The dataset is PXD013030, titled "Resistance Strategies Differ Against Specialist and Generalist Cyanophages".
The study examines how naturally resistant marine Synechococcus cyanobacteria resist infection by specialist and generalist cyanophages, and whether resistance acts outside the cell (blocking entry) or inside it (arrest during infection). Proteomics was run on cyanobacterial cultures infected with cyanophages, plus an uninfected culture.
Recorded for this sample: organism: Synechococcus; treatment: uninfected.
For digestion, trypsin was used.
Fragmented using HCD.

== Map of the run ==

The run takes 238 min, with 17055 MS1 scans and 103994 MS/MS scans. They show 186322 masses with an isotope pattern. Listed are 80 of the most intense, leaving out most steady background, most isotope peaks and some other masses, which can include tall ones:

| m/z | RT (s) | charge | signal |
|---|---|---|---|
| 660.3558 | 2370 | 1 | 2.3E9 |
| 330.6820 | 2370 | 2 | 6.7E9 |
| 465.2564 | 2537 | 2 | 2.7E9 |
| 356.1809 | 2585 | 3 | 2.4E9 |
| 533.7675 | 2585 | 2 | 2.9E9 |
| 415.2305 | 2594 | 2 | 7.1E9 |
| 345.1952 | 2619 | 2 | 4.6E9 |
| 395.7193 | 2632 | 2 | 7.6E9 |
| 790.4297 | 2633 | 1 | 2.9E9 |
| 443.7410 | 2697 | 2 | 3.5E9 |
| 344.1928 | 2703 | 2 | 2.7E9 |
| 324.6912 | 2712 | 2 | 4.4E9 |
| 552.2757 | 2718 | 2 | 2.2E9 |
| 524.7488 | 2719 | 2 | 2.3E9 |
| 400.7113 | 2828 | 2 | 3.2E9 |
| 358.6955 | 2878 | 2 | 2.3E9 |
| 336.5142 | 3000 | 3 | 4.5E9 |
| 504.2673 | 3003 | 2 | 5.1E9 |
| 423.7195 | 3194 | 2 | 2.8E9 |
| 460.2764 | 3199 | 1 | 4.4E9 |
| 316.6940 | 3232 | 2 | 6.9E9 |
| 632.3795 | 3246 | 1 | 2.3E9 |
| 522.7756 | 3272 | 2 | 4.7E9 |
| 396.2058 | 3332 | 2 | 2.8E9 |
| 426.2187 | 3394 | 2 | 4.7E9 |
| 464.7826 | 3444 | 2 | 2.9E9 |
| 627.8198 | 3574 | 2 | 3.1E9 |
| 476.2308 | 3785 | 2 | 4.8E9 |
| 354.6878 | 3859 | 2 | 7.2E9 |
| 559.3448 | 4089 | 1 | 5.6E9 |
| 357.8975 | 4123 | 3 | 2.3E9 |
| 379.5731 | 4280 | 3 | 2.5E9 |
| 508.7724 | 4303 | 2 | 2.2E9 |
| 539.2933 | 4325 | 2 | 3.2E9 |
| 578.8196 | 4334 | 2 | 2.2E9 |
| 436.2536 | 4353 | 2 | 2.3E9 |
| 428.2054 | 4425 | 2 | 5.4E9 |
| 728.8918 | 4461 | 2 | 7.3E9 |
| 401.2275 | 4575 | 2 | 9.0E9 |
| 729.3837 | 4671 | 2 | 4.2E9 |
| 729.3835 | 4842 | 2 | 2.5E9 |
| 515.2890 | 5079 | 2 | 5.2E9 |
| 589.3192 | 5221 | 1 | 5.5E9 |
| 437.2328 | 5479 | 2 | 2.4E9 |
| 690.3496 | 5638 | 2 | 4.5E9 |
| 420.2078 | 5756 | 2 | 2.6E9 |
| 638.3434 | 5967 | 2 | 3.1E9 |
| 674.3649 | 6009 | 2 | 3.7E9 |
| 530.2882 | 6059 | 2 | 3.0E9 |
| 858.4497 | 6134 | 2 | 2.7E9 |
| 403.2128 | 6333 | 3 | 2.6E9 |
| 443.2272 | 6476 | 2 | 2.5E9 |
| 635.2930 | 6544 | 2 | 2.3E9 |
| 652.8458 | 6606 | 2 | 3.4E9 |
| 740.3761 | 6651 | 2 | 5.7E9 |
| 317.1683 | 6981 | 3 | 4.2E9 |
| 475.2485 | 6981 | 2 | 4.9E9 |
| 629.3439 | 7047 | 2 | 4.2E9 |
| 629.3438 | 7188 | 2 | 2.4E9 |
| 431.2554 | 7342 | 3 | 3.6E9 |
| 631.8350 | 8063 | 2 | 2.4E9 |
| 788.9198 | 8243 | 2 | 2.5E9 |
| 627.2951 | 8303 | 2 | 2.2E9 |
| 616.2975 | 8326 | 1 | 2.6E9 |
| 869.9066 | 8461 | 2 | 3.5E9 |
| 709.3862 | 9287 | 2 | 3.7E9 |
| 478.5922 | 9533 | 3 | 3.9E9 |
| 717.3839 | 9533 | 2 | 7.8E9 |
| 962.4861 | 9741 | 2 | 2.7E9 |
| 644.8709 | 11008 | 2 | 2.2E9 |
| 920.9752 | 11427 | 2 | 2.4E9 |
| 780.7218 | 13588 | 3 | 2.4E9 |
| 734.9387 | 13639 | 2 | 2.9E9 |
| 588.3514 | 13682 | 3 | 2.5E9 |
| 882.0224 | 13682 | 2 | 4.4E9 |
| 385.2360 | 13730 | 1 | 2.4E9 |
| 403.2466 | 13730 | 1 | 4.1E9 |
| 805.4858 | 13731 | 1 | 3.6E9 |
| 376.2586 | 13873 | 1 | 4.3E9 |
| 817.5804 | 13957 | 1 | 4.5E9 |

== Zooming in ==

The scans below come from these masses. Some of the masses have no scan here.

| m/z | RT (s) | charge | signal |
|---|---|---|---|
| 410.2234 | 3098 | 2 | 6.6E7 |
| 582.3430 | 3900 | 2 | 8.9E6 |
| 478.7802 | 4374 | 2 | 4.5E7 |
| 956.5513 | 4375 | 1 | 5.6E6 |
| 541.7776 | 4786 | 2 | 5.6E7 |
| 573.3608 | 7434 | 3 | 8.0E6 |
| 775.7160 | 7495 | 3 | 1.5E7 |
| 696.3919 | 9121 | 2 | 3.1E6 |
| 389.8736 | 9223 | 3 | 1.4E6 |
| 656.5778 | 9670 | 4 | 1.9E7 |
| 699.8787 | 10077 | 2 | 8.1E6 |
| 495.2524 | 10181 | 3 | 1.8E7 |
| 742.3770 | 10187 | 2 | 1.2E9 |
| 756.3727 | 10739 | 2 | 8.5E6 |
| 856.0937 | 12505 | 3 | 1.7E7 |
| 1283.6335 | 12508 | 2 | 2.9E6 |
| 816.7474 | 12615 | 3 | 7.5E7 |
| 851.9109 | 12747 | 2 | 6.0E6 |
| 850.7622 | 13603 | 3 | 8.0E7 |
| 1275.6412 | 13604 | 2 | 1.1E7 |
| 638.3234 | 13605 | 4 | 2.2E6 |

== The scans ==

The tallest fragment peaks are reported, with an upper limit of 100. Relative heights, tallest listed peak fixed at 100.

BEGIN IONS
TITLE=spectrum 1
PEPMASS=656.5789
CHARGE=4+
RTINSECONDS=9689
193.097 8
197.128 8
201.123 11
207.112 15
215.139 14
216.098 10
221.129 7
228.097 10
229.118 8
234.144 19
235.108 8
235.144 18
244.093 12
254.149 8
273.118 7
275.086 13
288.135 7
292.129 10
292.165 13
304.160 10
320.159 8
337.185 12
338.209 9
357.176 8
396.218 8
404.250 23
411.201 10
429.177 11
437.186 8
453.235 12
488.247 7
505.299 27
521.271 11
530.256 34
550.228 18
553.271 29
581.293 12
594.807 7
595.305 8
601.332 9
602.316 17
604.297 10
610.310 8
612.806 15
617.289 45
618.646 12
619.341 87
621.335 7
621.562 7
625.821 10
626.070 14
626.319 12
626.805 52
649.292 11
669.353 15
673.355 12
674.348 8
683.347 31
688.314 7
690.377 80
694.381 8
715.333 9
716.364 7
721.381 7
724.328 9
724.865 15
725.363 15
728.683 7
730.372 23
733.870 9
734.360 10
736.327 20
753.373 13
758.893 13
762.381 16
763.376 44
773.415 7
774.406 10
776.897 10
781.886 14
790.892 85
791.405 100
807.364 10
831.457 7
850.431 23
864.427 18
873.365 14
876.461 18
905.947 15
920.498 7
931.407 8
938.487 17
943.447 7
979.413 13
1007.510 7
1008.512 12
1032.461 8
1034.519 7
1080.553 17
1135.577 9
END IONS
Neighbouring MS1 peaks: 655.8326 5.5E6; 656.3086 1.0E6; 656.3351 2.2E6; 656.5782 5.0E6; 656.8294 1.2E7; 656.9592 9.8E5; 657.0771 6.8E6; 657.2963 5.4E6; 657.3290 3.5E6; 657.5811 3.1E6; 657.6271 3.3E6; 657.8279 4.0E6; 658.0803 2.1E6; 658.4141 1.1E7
Peak labels: y2 (234.144) | y4 (404.250) | y5 (505.299) | y6 (619.341) | y7 (690.377) | y8++ (396.218) | y9 (938.487) | b3 (357.176) | y6-H2O (601.332) | y6-NH3 (602.316) | y7-NH3 (673.355) | y8-H2O (773.415) | y8-NH3 (774.406) | y11-H2O (1034.519) | y12-H2O (1135.577) | internal-TGG (216.098) | internal-NTG (273.118) | internal-FTA (320.159)
What it could be: {"[Carbamidomethyl]-ELGMPIIM[Oxidation]HDFITGGFTANTGLSK": 0.20, "[Carbamidomethyl]-ELGM[Oxidation]PIIMHDFITGGFTANTGLSK": 0.10}
The peaks do not settle the modification site.

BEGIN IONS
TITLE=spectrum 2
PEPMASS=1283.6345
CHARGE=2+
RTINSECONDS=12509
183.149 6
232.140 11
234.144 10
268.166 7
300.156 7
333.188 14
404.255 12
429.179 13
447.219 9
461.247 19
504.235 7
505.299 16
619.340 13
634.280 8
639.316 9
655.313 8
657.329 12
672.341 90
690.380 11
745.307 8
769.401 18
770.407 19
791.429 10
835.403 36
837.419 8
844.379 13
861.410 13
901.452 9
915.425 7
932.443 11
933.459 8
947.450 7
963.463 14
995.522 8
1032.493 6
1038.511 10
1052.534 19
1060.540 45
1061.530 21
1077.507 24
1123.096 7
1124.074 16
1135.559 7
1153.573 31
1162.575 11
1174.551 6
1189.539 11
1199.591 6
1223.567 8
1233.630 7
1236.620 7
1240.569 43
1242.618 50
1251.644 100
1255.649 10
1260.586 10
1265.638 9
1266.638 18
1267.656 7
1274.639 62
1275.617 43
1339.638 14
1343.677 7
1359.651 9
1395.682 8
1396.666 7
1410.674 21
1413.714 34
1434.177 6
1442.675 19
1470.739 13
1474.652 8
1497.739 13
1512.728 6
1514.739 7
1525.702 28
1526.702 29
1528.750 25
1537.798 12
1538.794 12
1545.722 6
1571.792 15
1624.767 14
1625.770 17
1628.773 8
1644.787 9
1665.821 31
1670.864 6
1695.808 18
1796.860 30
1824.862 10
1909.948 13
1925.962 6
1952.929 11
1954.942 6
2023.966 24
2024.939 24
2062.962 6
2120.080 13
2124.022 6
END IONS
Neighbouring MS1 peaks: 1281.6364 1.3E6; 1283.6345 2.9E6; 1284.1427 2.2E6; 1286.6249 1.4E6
Peak labels: y2 (234.144) | y4 (404.255) | y5 (505.299) | y6 (619.340) | y7 (690.380) | y8 (791.429) | y10 (995.522) | y11 (1052.534) | y12 (1153.573) | y15 (1528.750) | y16 (1665.821) | y17 (1796.860) | y18 (1909.948) | y20 (2120.080) | y20++ (1060.540) | y22++ (1162.575) | b3 (300.156) | b6 (657.329) | b7 (770.407) | b8 (901.452) | b9 (1038.511) | b12 (1413.714) | b13 (1514.739) | b15 (1628.773) | y12-H2O (1135.559) | b4-H2O (429.179) | b6-H2O (639.316) | b12-H2O (1395.682) | precursor-CH4SO++ (1251.644) | precursor-H2O++ (1274.639)
What it could be: {"ELGM[Oxidation]PIIMHDFITGGFTANTGLSK": 0.99}

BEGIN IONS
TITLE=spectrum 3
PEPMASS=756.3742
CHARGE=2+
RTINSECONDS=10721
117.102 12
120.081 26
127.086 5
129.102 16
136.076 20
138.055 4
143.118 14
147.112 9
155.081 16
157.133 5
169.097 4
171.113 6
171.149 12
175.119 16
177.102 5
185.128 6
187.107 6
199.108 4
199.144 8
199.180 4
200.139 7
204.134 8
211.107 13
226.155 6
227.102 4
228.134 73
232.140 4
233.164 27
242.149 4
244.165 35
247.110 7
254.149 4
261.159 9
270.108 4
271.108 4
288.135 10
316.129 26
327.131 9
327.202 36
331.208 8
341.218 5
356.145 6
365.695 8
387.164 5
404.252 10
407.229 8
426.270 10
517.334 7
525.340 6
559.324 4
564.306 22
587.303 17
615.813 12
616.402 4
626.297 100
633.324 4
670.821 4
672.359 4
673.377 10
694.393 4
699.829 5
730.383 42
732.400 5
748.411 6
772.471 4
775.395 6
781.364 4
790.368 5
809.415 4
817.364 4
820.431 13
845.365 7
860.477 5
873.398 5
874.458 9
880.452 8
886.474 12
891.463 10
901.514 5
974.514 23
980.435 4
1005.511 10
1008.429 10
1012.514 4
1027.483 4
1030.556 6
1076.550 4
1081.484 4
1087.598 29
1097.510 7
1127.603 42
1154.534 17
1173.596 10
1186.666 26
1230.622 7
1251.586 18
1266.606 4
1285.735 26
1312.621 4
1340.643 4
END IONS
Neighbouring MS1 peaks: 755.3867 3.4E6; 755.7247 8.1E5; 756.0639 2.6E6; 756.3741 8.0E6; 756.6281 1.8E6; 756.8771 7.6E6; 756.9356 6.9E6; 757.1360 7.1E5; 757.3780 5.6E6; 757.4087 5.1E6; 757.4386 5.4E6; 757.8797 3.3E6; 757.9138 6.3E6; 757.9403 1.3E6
Peak labels: y1 (147.112) | y2 (244.165) | y3 (407.229) | y9 (1097.510) | y10 (1154.534) | y11 (1251.586) | y11++ (626.297) | y12++ (699.829) | b2 (261.159) | b8 (845.365) | y1-H2O (129.102) | y2-H2O (226.155) | a2 (233.164) | internal-PGGD (327.131) | immonium F (120.081) | immonium Y (136.076)
What it could be: {"IFPGGDT[Formyl]EFLYPK": 0.75}

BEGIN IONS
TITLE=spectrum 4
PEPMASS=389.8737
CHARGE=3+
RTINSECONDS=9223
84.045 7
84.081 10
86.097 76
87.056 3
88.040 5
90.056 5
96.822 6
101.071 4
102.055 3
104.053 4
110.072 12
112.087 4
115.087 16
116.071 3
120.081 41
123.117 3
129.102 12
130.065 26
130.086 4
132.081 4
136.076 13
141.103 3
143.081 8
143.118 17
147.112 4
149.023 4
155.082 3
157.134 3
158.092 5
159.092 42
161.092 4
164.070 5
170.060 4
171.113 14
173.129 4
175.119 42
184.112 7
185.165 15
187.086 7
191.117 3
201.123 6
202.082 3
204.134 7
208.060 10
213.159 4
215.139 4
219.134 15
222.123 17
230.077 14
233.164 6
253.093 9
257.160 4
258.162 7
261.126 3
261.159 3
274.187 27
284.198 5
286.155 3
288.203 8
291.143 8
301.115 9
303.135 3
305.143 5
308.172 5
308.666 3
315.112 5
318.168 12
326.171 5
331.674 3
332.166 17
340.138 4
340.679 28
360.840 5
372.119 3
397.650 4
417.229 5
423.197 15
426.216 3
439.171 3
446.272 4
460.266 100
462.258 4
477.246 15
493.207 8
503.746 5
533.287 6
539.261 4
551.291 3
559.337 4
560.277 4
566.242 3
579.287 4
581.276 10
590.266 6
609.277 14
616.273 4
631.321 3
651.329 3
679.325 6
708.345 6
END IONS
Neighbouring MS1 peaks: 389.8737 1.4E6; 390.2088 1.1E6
Peak labels: y1 (175.119) | y2 (274.187) | y3 (460.266) | y4 (559.337) | b2 (171.113) | b3 (308.172) | b4 (423.197) | b5 (609.277) | b5++ (305.143) | b6 (708.345) | y1-NH3 (158.092) | y2-NH3 (257.160) | y3-NH3++ (222.123) | a2 (143.118) | internal-HD (253.093) | internal-WV (286.155) | internal-HDW (439.171) | immonium L/I (86.097) | immonium D (88.040) | immonium H (110.072) | immonium R-NH3 (112.087) | immonium W (159.092)
What it could be: {"GLHDWVWVR": 0.99}

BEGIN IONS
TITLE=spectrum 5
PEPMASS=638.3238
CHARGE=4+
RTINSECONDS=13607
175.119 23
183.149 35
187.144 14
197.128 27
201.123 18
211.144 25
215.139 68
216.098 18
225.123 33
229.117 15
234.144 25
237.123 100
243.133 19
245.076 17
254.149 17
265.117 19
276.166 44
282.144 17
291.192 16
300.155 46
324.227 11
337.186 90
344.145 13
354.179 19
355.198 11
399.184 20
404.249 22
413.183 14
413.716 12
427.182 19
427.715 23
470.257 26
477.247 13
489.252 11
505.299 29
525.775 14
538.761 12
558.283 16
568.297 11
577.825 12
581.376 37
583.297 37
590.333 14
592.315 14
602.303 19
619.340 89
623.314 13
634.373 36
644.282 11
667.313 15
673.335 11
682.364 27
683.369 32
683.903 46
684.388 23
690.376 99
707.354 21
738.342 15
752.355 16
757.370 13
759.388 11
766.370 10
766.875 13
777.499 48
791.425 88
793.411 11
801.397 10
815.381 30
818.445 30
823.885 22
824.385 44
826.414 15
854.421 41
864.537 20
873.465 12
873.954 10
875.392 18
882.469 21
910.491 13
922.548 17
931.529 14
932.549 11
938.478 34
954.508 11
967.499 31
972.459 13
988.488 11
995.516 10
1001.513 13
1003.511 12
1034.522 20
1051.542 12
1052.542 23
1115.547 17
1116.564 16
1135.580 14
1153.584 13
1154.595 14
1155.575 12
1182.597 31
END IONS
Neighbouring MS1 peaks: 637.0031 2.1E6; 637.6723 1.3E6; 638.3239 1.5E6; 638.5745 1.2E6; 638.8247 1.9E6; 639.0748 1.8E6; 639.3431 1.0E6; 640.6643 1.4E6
Relative to scan 2, the neutral mass is about 15.99 Da lighter. Shared peaks include scan 2's y4, y5, y6, y7, y8, y10, y11 and y12.
Peak labels: y2 (234.144) | y4 (404.249) | y5 (505.299) | y6 (619.340) | y7 (690.376) | y8 (791.425) | y10 (995.516) | y11 (1052.542) | y12 (1153.584) | b2 (243.133) | b3 (300.155) | y10-H2O++ (489.252) | y11-H2O (1034.522) | y12-H2O (1135.580) | y12-H2O++ (568.297) | y19-NH3++ (1003.511) | y20-H2O++ (1051.542) | b2-H2O (225.123) | b3-H2O (282.144) | b4-H2O (413.183) | b6-H2O (623.314) | a2 (215.139) | internal-TGG (216.098) | internal-PII (324.227) | internal-PIIMHD (707.354) | y12 iso1 (1154.595)
What it could be: {"ELGMPIIMHDFITGGFTANTGLSK": 0.99}

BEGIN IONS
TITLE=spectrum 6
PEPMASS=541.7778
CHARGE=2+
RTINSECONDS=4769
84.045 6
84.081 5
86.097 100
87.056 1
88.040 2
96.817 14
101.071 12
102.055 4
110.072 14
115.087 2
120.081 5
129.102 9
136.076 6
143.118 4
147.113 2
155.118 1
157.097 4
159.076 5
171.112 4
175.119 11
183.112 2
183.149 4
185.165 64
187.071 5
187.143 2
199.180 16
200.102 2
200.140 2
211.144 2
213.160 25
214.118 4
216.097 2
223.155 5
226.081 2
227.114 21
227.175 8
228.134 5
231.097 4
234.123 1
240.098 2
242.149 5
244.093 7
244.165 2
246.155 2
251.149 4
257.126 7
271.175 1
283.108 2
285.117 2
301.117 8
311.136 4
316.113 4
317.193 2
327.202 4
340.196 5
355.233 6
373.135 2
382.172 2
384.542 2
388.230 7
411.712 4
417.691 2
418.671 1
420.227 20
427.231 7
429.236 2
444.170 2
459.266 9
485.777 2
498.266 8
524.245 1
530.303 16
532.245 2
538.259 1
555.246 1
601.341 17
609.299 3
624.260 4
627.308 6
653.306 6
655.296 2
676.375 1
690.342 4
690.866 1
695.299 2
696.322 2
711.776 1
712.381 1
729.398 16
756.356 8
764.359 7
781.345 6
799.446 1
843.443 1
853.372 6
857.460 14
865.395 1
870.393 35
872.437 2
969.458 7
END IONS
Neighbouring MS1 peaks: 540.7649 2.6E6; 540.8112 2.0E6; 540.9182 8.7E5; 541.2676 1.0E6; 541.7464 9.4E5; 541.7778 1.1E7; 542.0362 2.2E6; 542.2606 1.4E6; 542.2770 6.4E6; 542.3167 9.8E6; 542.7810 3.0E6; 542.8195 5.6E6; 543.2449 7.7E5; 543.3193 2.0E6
Peak labels: y2 (227.114) | y3 (340.196) | y4 (427.231) | y5 (498.266) | y6 (627.308) | y7 (756.356) | y8 (870.393) | y9 (969.458) | b2 (213.160) | b3 (327.202) | y6-H2O (609.299) | y8-NH3 (853.372) | a2 (185.165) | internal-AS (159.076) | internal-VN (214.118) | internal-NE-CO (216.097) | internal-LH-CO (223.155) | internal-NE-H2O (226.081) | internal-NE (244.093) | internal-LH (251.149) | internal-NEE (373.135) | internal-NEEA (444.170) | immonium E-H2O (84.045) | immonium L/I (86.097) | immonium N (87.056) | immonium E (102.055) | immonium H (110.072)
What it could be: {"IVNEEASLHA": 0.99}

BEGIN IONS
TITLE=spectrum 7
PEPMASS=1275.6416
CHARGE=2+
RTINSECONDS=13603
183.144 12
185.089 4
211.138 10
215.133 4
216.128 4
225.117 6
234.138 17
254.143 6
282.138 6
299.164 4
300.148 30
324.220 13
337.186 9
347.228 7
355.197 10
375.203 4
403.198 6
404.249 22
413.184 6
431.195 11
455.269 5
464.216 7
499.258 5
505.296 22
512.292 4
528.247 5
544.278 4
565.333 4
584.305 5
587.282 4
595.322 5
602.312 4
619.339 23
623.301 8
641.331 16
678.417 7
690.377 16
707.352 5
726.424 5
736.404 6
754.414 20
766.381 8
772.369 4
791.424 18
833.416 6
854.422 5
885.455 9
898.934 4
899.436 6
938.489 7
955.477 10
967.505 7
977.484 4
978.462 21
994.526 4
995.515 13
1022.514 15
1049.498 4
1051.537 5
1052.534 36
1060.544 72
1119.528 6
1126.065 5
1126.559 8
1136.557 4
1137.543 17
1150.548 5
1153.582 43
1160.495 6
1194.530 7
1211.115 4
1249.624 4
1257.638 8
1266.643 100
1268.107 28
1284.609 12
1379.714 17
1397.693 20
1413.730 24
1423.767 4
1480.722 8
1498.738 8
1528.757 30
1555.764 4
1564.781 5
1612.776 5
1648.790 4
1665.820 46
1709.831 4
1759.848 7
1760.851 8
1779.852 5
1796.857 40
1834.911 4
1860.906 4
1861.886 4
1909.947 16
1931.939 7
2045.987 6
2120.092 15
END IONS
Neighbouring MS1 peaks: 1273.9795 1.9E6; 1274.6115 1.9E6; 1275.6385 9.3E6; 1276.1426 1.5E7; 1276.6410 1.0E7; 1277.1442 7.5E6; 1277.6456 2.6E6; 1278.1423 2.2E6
The same neutral mass as scan 5, at another charge and at about the same time. The peaks in common include that scan's y4, y5, y6, y7, y8, y10, y11 and y12.
Peak labels: y3 (347.228) | y4 (404.249) | y5 (505.296) | y6 (619.339) | y7 (690.377) | y8 (791.424) | y9 (938.489) | y10 (995.515) | y11 (1052.534) | y12 (1153.582) | y14 (1413.730) | y15 (1528.757) | y16 (1665.820) | y16++ (833.416) | y17 (1796.857) | y17++ (898.934) | y18 (1909.947) | y18++ (955.477) | y20 (2120.092) | y20++ (1060.544) | y21++ (1126.065) | y23++ (1211.115) | b4 (431.195) | b5 (528.247) | b6 (641.331) | b7 (754.414) | b8 (885.455) | b9 (1022.514) | b10 (1137.543) | b11 (1284.609) | b12 (1397.693) | b13 (1498.738) | b14 (1555.764) | b15 (1612.776) | b16 (1759.848) | b17 (1860.906) | b18 (1931.939) | b19 (2045.987) | y6-NH3 (602.312) | y12-NH3 (1136.557) | y16-NH3 (1648.790) | y20-H2O++ (1051.537) | b4-H2O (413.184) | b7-H2O (736.404) | b10-H2O (1119.528) | b13-H2O (1480.722) | b22-NH3++ (1150.548) | a4 (403.198) | a7 (726.424) | precursor-H2O++ (1266.643) | internal-MPII (455.269) | internal-PIIMHD (707.352) | y17++ iso1 (899.436) | y21++ iso1 (1126.559) | b16 iso1 (1760.851)
What it could be: {"ELGMPIIMHDFITGGFTANTGLSK": 0.99}

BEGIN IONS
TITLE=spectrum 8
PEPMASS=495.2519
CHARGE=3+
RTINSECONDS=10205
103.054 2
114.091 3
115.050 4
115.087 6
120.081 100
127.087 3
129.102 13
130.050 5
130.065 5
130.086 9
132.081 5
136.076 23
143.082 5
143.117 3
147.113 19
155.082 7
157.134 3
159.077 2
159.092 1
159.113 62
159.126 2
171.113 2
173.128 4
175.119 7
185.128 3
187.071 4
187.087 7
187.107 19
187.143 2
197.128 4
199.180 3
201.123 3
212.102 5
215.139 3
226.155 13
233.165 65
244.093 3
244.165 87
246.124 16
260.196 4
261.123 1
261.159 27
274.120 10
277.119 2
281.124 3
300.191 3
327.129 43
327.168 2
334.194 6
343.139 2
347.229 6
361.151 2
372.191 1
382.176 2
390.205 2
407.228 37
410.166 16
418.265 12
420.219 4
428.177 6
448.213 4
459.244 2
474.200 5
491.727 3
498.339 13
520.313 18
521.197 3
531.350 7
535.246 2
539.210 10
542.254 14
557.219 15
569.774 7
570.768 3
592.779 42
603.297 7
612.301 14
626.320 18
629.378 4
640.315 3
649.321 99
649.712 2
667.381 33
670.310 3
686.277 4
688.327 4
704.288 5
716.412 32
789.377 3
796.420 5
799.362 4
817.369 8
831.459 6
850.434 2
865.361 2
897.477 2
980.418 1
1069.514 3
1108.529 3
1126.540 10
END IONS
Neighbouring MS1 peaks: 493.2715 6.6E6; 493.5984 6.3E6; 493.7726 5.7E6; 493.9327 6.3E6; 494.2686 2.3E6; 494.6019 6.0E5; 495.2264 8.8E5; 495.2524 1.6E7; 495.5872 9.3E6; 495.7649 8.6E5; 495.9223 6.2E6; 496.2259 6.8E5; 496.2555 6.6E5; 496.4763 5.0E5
Peak labels: y1 (147.113) | y2 (244.165) | y3 (407.228) | y4 (520.313) | y5 (667.381) | y5++ (334.194) | y6 (796.420) | y7 (897.477) | y9 (1069.514) | y10 (1126.540) | y11++ (612.301) | b2 (261.159) | b7 (688.327) | b8 (817.369) | y1-H2O (129.102) | y1-NH3 (130.086) | y2-H2O (226.155) | y3-NH3 (390.205) | y10-H2O (1108.529) | y11-H2O++ (603.297) | b8-H2O (799.362) | a2 (233.165) | a8 (789.377) | internal-GG (115.050) | internal-PG-CO (127.087) | internal-PG (155.082) | internal-PGG (212.102) | internal-YP (261.123) | internal-EF (277.119) | internal-PGGD (327.129) | internal-PGGDT (428.177) | internal-PGGDTE (557.219) | immonium F (120.081) | immonium Y (136.076)
What it could be: {"IFPGGDTEFLYPK": 0.99}

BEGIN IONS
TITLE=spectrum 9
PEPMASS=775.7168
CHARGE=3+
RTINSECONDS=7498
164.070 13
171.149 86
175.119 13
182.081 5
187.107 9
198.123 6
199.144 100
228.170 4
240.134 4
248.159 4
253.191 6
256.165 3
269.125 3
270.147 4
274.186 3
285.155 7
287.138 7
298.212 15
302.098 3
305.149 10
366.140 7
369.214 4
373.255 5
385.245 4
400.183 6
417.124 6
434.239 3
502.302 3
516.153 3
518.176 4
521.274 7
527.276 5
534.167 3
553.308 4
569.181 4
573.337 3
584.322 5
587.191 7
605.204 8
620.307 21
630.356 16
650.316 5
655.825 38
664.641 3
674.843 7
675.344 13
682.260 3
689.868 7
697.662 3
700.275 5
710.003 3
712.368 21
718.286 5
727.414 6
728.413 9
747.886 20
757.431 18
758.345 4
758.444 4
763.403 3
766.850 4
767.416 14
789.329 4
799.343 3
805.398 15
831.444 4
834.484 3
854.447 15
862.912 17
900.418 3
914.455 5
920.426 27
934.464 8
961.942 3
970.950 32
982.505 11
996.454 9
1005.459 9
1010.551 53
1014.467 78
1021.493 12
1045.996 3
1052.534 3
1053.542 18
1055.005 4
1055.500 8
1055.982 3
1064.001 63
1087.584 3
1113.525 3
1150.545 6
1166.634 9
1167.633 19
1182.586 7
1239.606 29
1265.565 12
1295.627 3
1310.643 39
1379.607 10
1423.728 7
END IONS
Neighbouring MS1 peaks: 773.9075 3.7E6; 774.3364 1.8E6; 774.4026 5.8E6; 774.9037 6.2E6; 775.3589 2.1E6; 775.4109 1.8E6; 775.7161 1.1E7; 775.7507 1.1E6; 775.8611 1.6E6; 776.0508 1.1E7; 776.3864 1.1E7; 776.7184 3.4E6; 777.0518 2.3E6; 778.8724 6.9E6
Peak labels: y1 (175.119) | y2 (274.186) | y3 (373.255) | y4 (502.302) | y5 (573.337) | y6 (630.356) | y7 (767.416) | y8 (854.447) | y9 (982.505) | y10 (1053.542) | y10++ (527.276) | y11 (1182.586) | y12 (1239.606) | y12++ (620.307) | y13 (1310.643) | y13++ (655.825) | y14 (1423.728) | y14++ (712.368) | y15++ (747.886) | y16++ (805.398) | y17++ (862.912) | y18++ (920.426) | y19++ (970.950) | y20++ (1014.467) | y21++ (1064.001) | y22++ (1113.525) | b2 (199.144) | b3 (298.212) | b4 (385.245) | y19-H2O++ (961.942) | y20-H2O++ (1005.459) | a2 (171.149) | internal-VS (187.107) | internal-AIA (256.165) | internal-DDA (302.098) | internal-DDDA (417.124)
What it could be: {"VVVSTDDDAIAGEAQSHGAEVVR": 0.99}

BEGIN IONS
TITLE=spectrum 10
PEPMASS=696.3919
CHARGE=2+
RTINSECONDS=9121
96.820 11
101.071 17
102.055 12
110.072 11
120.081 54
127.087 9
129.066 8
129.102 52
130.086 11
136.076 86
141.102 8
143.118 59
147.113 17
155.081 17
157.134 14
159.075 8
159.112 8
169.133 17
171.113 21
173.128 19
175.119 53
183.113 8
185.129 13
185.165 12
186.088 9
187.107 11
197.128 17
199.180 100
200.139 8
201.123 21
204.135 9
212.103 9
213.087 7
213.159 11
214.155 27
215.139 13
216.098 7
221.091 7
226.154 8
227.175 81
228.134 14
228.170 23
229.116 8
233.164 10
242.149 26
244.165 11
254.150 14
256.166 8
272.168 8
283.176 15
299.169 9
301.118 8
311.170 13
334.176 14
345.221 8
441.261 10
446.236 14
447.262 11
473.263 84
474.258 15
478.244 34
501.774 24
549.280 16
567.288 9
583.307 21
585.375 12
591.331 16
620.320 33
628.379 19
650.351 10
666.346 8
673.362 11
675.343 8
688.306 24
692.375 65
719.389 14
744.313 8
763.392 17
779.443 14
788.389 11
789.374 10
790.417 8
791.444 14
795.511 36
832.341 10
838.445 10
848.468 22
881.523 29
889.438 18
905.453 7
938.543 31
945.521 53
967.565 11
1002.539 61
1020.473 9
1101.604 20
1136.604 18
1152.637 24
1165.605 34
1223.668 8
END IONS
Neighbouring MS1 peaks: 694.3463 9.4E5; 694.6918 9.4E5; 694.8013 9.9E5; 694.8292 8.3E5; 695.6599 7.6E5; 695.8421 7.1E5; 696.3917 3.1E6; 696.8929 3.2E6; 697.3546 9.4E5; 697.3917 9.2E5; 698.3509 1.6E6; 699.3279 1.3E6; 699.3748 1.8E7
Peak labels: y1 (175.119) | y4 (478.244) | y5 (591.331) | y6 (692.375) | y7 (791.444) | y8 (848.468) | y9 (945.521) | y9++ (473.263) | y10 (1002.539) | y10++ (501.774) | y11 (1165.605) | y11++ (583.307) | b2 (227.175) | b4 (447.262) | y6-CH4SO (628.379) | y6-NH3 (675.343) | y9-CH4SO (881.523) | y9-CH4SO++ (441.261) | y10-CH4SO (938.543) | y11-CH4SO (1101.604) | a2 (199.180) | internal-GPG (212.103) | internal-PGV (254.150) | internal-GPGV (311.170) | internal-LYG (334.176) | immonium Y (136.076)
What it could be: {"LLYGPGVTLGVM[Oxidation]R": 0.99}

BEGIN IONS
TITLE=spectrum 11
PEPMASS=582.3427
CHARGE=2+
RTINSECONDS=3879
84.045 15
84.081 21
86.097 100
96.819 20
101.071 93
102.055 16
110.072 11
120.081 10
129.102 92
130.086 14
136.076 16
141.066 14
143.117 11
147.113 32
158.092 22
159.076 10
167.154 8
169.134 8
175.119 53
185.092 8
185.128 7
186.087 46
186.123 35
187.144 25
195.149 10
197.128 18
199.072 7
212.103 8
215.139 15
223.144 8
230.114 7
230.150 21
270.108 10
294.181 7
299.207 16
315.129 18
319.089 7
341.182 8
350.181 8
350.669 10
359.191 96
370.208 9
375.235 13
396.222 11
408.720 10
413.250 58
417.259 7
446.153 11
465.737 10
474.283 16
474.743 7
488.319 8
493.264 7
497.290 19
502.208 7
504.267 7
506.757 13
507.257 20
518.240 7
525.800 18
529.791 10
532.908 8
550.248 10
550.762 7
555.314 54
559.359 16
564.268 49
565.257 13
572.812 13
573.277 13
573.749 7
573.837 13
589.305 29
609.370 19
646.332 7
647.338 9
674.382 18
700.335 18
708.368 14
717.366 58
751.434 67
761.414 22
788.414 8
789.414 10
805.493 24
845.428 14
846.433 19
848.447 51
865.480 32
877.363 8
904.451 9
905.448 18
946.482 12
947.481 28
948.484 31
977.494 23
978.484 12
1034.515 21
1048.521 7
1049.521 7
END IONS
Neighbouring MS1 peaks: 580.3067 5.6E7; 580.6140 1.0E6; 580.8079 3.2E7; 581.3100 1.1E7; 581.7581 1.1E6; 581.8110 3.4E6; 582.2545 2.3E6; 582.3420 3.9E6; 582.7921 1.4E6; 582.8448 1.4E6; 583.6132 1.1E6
Peak labels: y1 (147.113) | y3 (359.191) | y5 (555.314) | y7 (751.434) | y8 (865.480) | y9++ (497.290) | y10++ (525.800) | b3 (299.207) | b4 (413.250) | b6 (609.370) | b8 (805.493) | y1-H2O (129.102) | y1-NH3 (130.086) | y3-H2O (341.182) | y8-NH3 (848.447) | b4-NH3 (396.222) | a2 (143.117) | internal-PVP (294.181) | immonium K-NH3 (84.081) | immonium L/I (86.097)
What it could be: {"IGKNPVPVPDK": 0.99}

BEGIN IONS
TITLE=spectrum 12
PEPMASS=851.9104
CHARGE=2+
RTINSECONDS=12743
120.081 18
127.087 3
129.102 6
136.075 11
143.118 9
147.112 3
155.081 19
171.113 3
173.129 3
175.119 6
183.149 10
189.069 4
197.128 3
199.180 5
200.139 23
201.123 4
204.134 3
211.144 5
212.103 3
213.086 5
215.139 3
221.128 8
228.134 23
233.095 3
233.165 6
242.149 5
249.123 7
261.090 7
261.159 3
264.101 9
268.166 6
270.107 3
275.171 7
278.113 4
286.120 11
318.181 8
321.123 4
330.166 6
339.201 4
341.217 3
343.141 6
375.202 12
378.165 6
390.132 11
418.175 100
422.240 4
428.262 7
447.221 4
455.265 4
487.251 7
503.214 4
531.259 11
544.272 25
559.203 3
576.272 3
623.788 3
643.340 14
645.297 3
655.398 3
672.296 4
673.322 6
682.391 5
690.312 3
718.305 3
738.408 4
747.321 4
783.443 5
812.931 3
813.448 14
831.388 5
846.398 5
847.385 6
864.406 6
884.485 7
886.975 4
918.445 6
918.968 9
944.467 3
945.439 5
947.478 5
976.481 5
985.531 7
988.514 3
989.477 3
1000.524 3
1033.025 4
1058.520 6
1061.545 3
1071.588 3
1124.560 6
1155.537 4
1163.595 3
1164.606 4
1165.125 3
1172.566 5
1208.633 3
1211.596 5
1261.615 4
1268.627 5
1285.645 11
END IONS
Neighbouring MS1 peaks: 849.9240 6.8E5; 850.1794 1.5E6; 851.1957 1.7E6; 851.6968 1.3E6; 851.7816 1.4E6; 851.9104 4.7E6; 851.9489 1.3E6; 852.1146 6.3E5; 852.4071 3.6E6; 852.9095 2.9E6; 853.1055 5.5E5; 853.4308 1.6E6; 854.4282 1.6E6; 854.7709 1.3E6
Peak labels: y3 (264.101) | y4 (321.123) | y5 (418.175) | y6 (531.259) | y7 (645.297) | b2 (261.090) | b3 (390.132) | b4 (503.214) | b7 (718.305) | b8 (831.388) | b9 (945.439) | b10 (1058.520) | b11 (1172.566) | b12 (1285.645) | b11-NH3 (1155.537) | b12-NH3 (1268.627) | a2 (233.095) | a7 (690.312) | internal-GGL (228.134) | internal-LPG (268.166) | internal-PGM (286.120) | internal-LNL (341.217) | internal-PGMG (343.141)
What it could be: {"MEELTGGLNLNLPGMGG": 0.99}

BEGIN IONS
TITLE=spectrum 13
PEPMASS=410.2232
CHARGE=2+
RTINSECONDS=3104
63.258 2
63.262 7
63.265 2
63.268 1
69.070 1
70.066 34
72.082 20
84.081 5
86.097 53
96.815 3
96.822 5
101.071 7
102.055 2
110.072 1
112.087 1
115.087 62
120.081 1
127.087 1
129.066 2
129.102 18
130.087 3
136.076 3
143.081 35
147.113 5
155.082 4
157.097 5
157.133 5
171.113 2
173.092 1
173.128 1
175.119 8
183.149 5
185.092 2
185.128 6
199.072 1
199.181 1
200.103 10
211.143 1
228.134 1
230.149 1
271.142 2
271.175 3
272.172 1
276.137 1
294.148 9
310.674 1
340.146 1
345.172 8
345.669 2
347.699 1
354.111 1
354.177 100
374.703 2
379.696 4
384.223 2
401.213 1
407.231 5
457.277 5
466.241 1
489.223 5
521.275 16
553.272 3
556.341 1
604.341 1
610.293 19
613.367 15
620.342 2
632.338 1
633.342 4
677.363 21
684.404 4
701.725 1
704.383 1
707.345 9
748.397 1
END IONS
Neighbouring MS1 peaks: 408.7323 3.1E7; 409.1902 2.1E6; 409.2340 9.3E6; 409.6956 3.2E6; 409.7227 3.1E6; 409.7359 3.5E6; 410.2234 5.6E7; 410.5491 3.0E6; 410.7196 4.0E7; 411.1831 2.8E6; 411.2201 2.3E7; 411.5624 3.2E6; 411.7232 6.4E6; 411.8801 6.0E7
Peak labels: y1 (147.113) | y2 (294.148) | y3 (407.231) | y4 (521.275) | y5 (620.342) | y5++ (310.674) | y6 (677.363) | y7 (748.397) | y7++ (374.703) | b2 (143.081) | b3 (200.103) | y1-H2O (129.102) | y1-NH3 (130.087) | y2-CH4SO (230.149) | y2-H2O (276.137) | y4-CH4SO (457.277) | y5-CH4SO (556.341) | y6-CH4SO (613.367) | y7-CH4SO (684.404) | a2 (115.087) | precursor-H2O++ (401.213) | internal-AG-CO (101.071) | internal-AG (129.066) | internal-GV (157.097) | internal-NL (228.134) | internal-GVN (271.142) | internal-GVNL (384.223) | immonium V (72.082) | immonium K-NH3 (84.081) | immonium L/I (86.097)
What it could be: {"AAGVNLM[Oxidation]K": 0.99}

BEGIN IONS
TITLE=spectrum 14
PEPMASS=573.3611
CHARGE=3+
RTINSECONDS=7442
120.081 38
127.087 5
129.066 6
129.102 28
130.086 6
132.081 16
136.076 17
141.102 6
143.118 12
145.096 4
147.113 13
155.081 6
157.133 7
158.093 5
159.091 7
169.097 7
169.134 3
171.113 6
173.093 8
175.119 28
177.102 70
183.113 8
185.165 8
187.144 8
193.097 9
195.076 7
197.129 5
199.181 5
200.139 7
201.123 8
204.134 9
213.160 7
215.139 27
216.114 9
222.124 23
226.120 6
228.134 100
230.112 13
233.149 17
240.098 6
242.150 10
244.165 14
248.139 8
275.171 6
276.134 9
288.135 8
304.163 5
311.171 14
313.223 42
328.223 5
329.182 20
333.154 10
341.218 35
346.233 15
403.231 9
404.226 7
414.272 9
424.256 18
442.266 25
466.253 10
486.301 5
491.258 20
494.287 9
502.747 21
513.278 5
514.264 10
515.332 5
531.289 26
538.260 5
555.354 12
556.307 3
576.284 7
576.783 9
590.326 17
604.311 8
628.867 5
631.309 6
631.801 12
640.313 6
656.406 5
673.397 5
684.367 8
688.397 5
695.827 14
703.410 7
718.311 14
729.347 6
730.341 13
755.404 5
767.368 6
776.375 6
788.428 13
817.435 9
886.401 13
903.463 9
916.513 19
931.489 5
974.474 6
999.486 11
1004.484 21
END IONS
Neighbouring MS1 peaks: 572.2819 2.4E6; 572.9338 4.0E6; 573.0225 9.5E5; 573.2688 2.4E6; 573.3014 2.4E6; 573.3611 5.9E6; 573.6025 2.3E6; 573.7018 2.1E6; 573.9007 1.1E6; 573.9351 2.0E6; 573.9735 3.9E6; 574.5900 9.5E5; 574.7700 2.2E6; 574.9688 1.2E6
Peak labels: nothing assigned
What it could be: no reliable match

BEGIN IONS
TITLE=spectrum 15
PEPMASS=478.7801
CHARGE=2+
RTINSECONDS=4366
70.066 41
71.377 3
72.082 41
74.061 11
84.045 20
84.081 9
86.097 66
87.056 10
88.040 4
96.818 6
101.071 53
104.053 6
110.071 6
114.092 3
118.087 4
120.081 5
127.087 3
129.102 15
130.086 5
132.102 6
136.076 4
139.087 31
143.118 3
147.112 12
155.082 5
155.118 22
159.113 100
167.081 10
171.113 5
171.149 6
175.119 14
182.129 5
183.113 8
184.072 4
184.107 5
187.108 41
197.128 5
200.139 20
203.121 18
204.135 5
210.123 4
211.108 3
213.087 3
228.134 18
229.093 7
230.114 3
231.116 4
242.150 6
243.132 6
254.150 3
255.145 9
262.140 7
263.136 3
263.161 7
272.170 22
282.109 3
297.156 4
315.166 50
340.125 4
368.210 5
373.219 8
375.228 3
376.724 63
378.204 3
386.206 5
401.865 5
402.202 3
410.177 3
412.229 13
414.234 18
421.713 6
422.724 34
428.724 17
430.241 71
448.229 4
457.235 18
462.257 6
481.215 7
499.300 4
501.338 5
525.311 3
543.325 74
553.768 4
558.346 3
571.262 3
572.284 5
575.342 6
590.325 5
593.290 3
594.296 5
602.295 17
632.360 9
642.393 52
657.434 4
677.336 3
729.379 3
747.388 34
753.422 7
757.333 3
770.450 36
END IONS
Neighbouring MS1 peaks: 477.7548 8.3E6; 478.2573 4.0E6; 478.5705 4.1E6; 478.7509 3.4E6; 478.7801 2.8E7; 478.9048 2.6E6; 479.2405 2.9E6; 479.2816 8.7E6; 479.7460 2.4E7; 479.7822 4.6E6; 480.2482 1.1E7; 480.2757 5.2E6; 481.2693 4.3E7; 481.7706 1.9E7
Peak labels: y1 (175.119) | y2 (272.170) | y3 (373.219) | y4 (430.241) | y5 (543.325) | y6 (642.393) | y7 (770.450) | b2 (187.108) | b3 (315.166) | b4 (414.234) | y2-NH3 (255.145) | y4-H2O (412.229) | y5-H2O (525.311) | y5-H2O++ (263.161) | y7-NH3 (753.422) | y7-H2O++ (376.724) | b3-H2O (297.156) | a2 (159.113) | internal-LG-CO (143.118) | internal-LG (171.113) | internal-VQ-CO (200.139) | internal-VQ (228.134) | immonium P (70.066) | immonium V (72.082) | immonium T (74.061) | immonium Q-NH3 (84.045) | immonium L/I (86.097) | immonium Q (101.071)
What it could be: {"SVQVLGTPR": 0.99}

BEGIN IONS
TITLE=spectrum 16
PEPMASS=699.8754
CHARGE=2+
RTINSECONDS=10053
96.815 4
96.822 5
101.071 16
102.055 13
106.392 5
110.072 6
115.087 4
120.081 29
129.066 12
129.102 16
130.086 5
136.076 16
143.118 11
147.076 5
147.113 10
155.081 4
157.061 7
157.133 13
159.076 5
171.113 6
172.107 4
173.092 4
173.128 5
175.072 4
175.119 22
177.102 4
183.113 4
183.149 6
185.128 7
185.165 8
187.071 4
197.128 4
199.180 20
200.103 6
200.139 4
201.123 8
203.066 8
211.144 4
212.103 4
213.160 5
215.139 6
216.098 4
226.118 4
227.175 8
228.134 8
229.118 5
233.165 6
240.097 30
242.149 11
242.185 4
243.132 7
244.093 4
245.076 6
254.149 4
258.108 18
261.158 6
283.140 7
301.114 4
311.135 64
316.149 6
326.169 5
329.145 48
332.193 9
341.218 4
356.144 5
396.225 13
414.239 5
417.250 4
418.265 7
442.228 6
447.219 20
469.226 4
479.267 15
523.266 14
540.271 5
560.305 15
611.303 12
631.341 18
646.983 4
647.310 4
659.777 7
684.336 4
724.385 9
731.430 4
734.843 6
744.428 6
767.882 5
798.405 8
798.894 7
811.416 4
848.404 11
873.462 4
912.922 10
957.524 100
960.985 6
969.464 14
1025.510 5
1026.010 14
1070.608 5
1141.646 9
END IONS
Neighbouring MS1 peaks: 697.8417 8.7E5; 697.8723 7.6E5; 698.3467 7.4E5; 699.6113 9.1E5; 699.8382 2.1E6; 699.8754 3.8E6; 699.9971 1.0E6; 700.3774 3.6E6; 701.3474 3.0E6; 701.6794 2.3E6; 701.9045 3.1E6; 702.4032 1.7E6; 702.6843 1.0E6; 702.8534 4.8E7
Peak labels: y1 (147.113) | y4 (418.265) | y7 (731.430) | y9 (957.524) | y9++ (479.267) | y10 (1070.608) | y11 (1141.646) | b2 (258.108) | b3 (329.145) | b4 (442.228) | y1-H2O (129.102) | y1-NH3 (130.086) | b2-H2O (240.097) | b3-H2O (311.135) | a1 (102.055) | internal-PEE (356.144) | internal-IPEE (469.226) | internal-PEELAA (611.303) | immonium Q (101.071)
What it could be: {"EQAIPEELAALSK": 0.99}

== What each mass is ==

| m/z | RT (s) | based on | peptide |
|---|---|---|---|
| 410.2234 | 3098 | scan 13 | AAGVNLM[Oxidation]K |
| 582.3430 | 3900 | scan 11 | IGKNPVPVPDK |
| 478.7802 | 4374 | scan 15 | SVQVLGTPR |
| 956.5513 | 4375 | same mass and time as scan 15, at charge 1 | SVQVLGTPR |
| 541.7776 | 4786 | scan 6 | IVNEEASLHA |
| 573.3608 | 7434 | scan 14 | no label |
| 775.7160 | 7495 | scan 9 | VVVSTDDDAIAGEAQSHGAEVVR |
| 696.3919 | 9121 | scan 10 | LLYGPGVTLGVM[Oxidation]R |
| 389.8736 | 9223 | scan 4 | GLHDWVWVR |
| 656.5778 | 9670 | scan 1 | [Carbamidomethyl]-ELGMPIIM[Oxidation]HDFITGGFTANTGLSK (only a guess) |
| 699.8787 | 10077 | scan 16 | EQAIPEELAALSK |
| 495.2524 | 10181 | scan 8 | IFPGGDTEFLYPK |
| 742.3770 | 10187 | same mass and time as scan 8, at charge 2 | IFPGGDTEFLYPK |
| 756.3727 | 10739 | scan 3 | IFPGGDT[Formyl]EFLYPK (uncertain) |
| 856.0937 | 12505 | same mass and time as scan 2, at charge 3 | ELGM[Oxidation]PIIMHDFITGGFTANTGLSK |
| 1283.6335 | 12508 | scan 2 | ELGM[Oxidation]PIIMHDFITGGFTANTGLSK |
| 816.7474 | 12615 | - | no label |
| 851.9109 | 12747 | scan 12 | MEELTGGLNLNLPGMGG |
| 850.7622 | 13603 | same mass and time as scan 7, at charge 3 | ELGMPIIMHDFITGGFTANTGLSK |
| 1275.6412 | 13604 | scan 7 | ELGMPIIMHDFITGGFTANTGLSK |
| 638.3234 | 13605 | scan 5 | ELGMPIIMHDFITGGFTANTGLSK |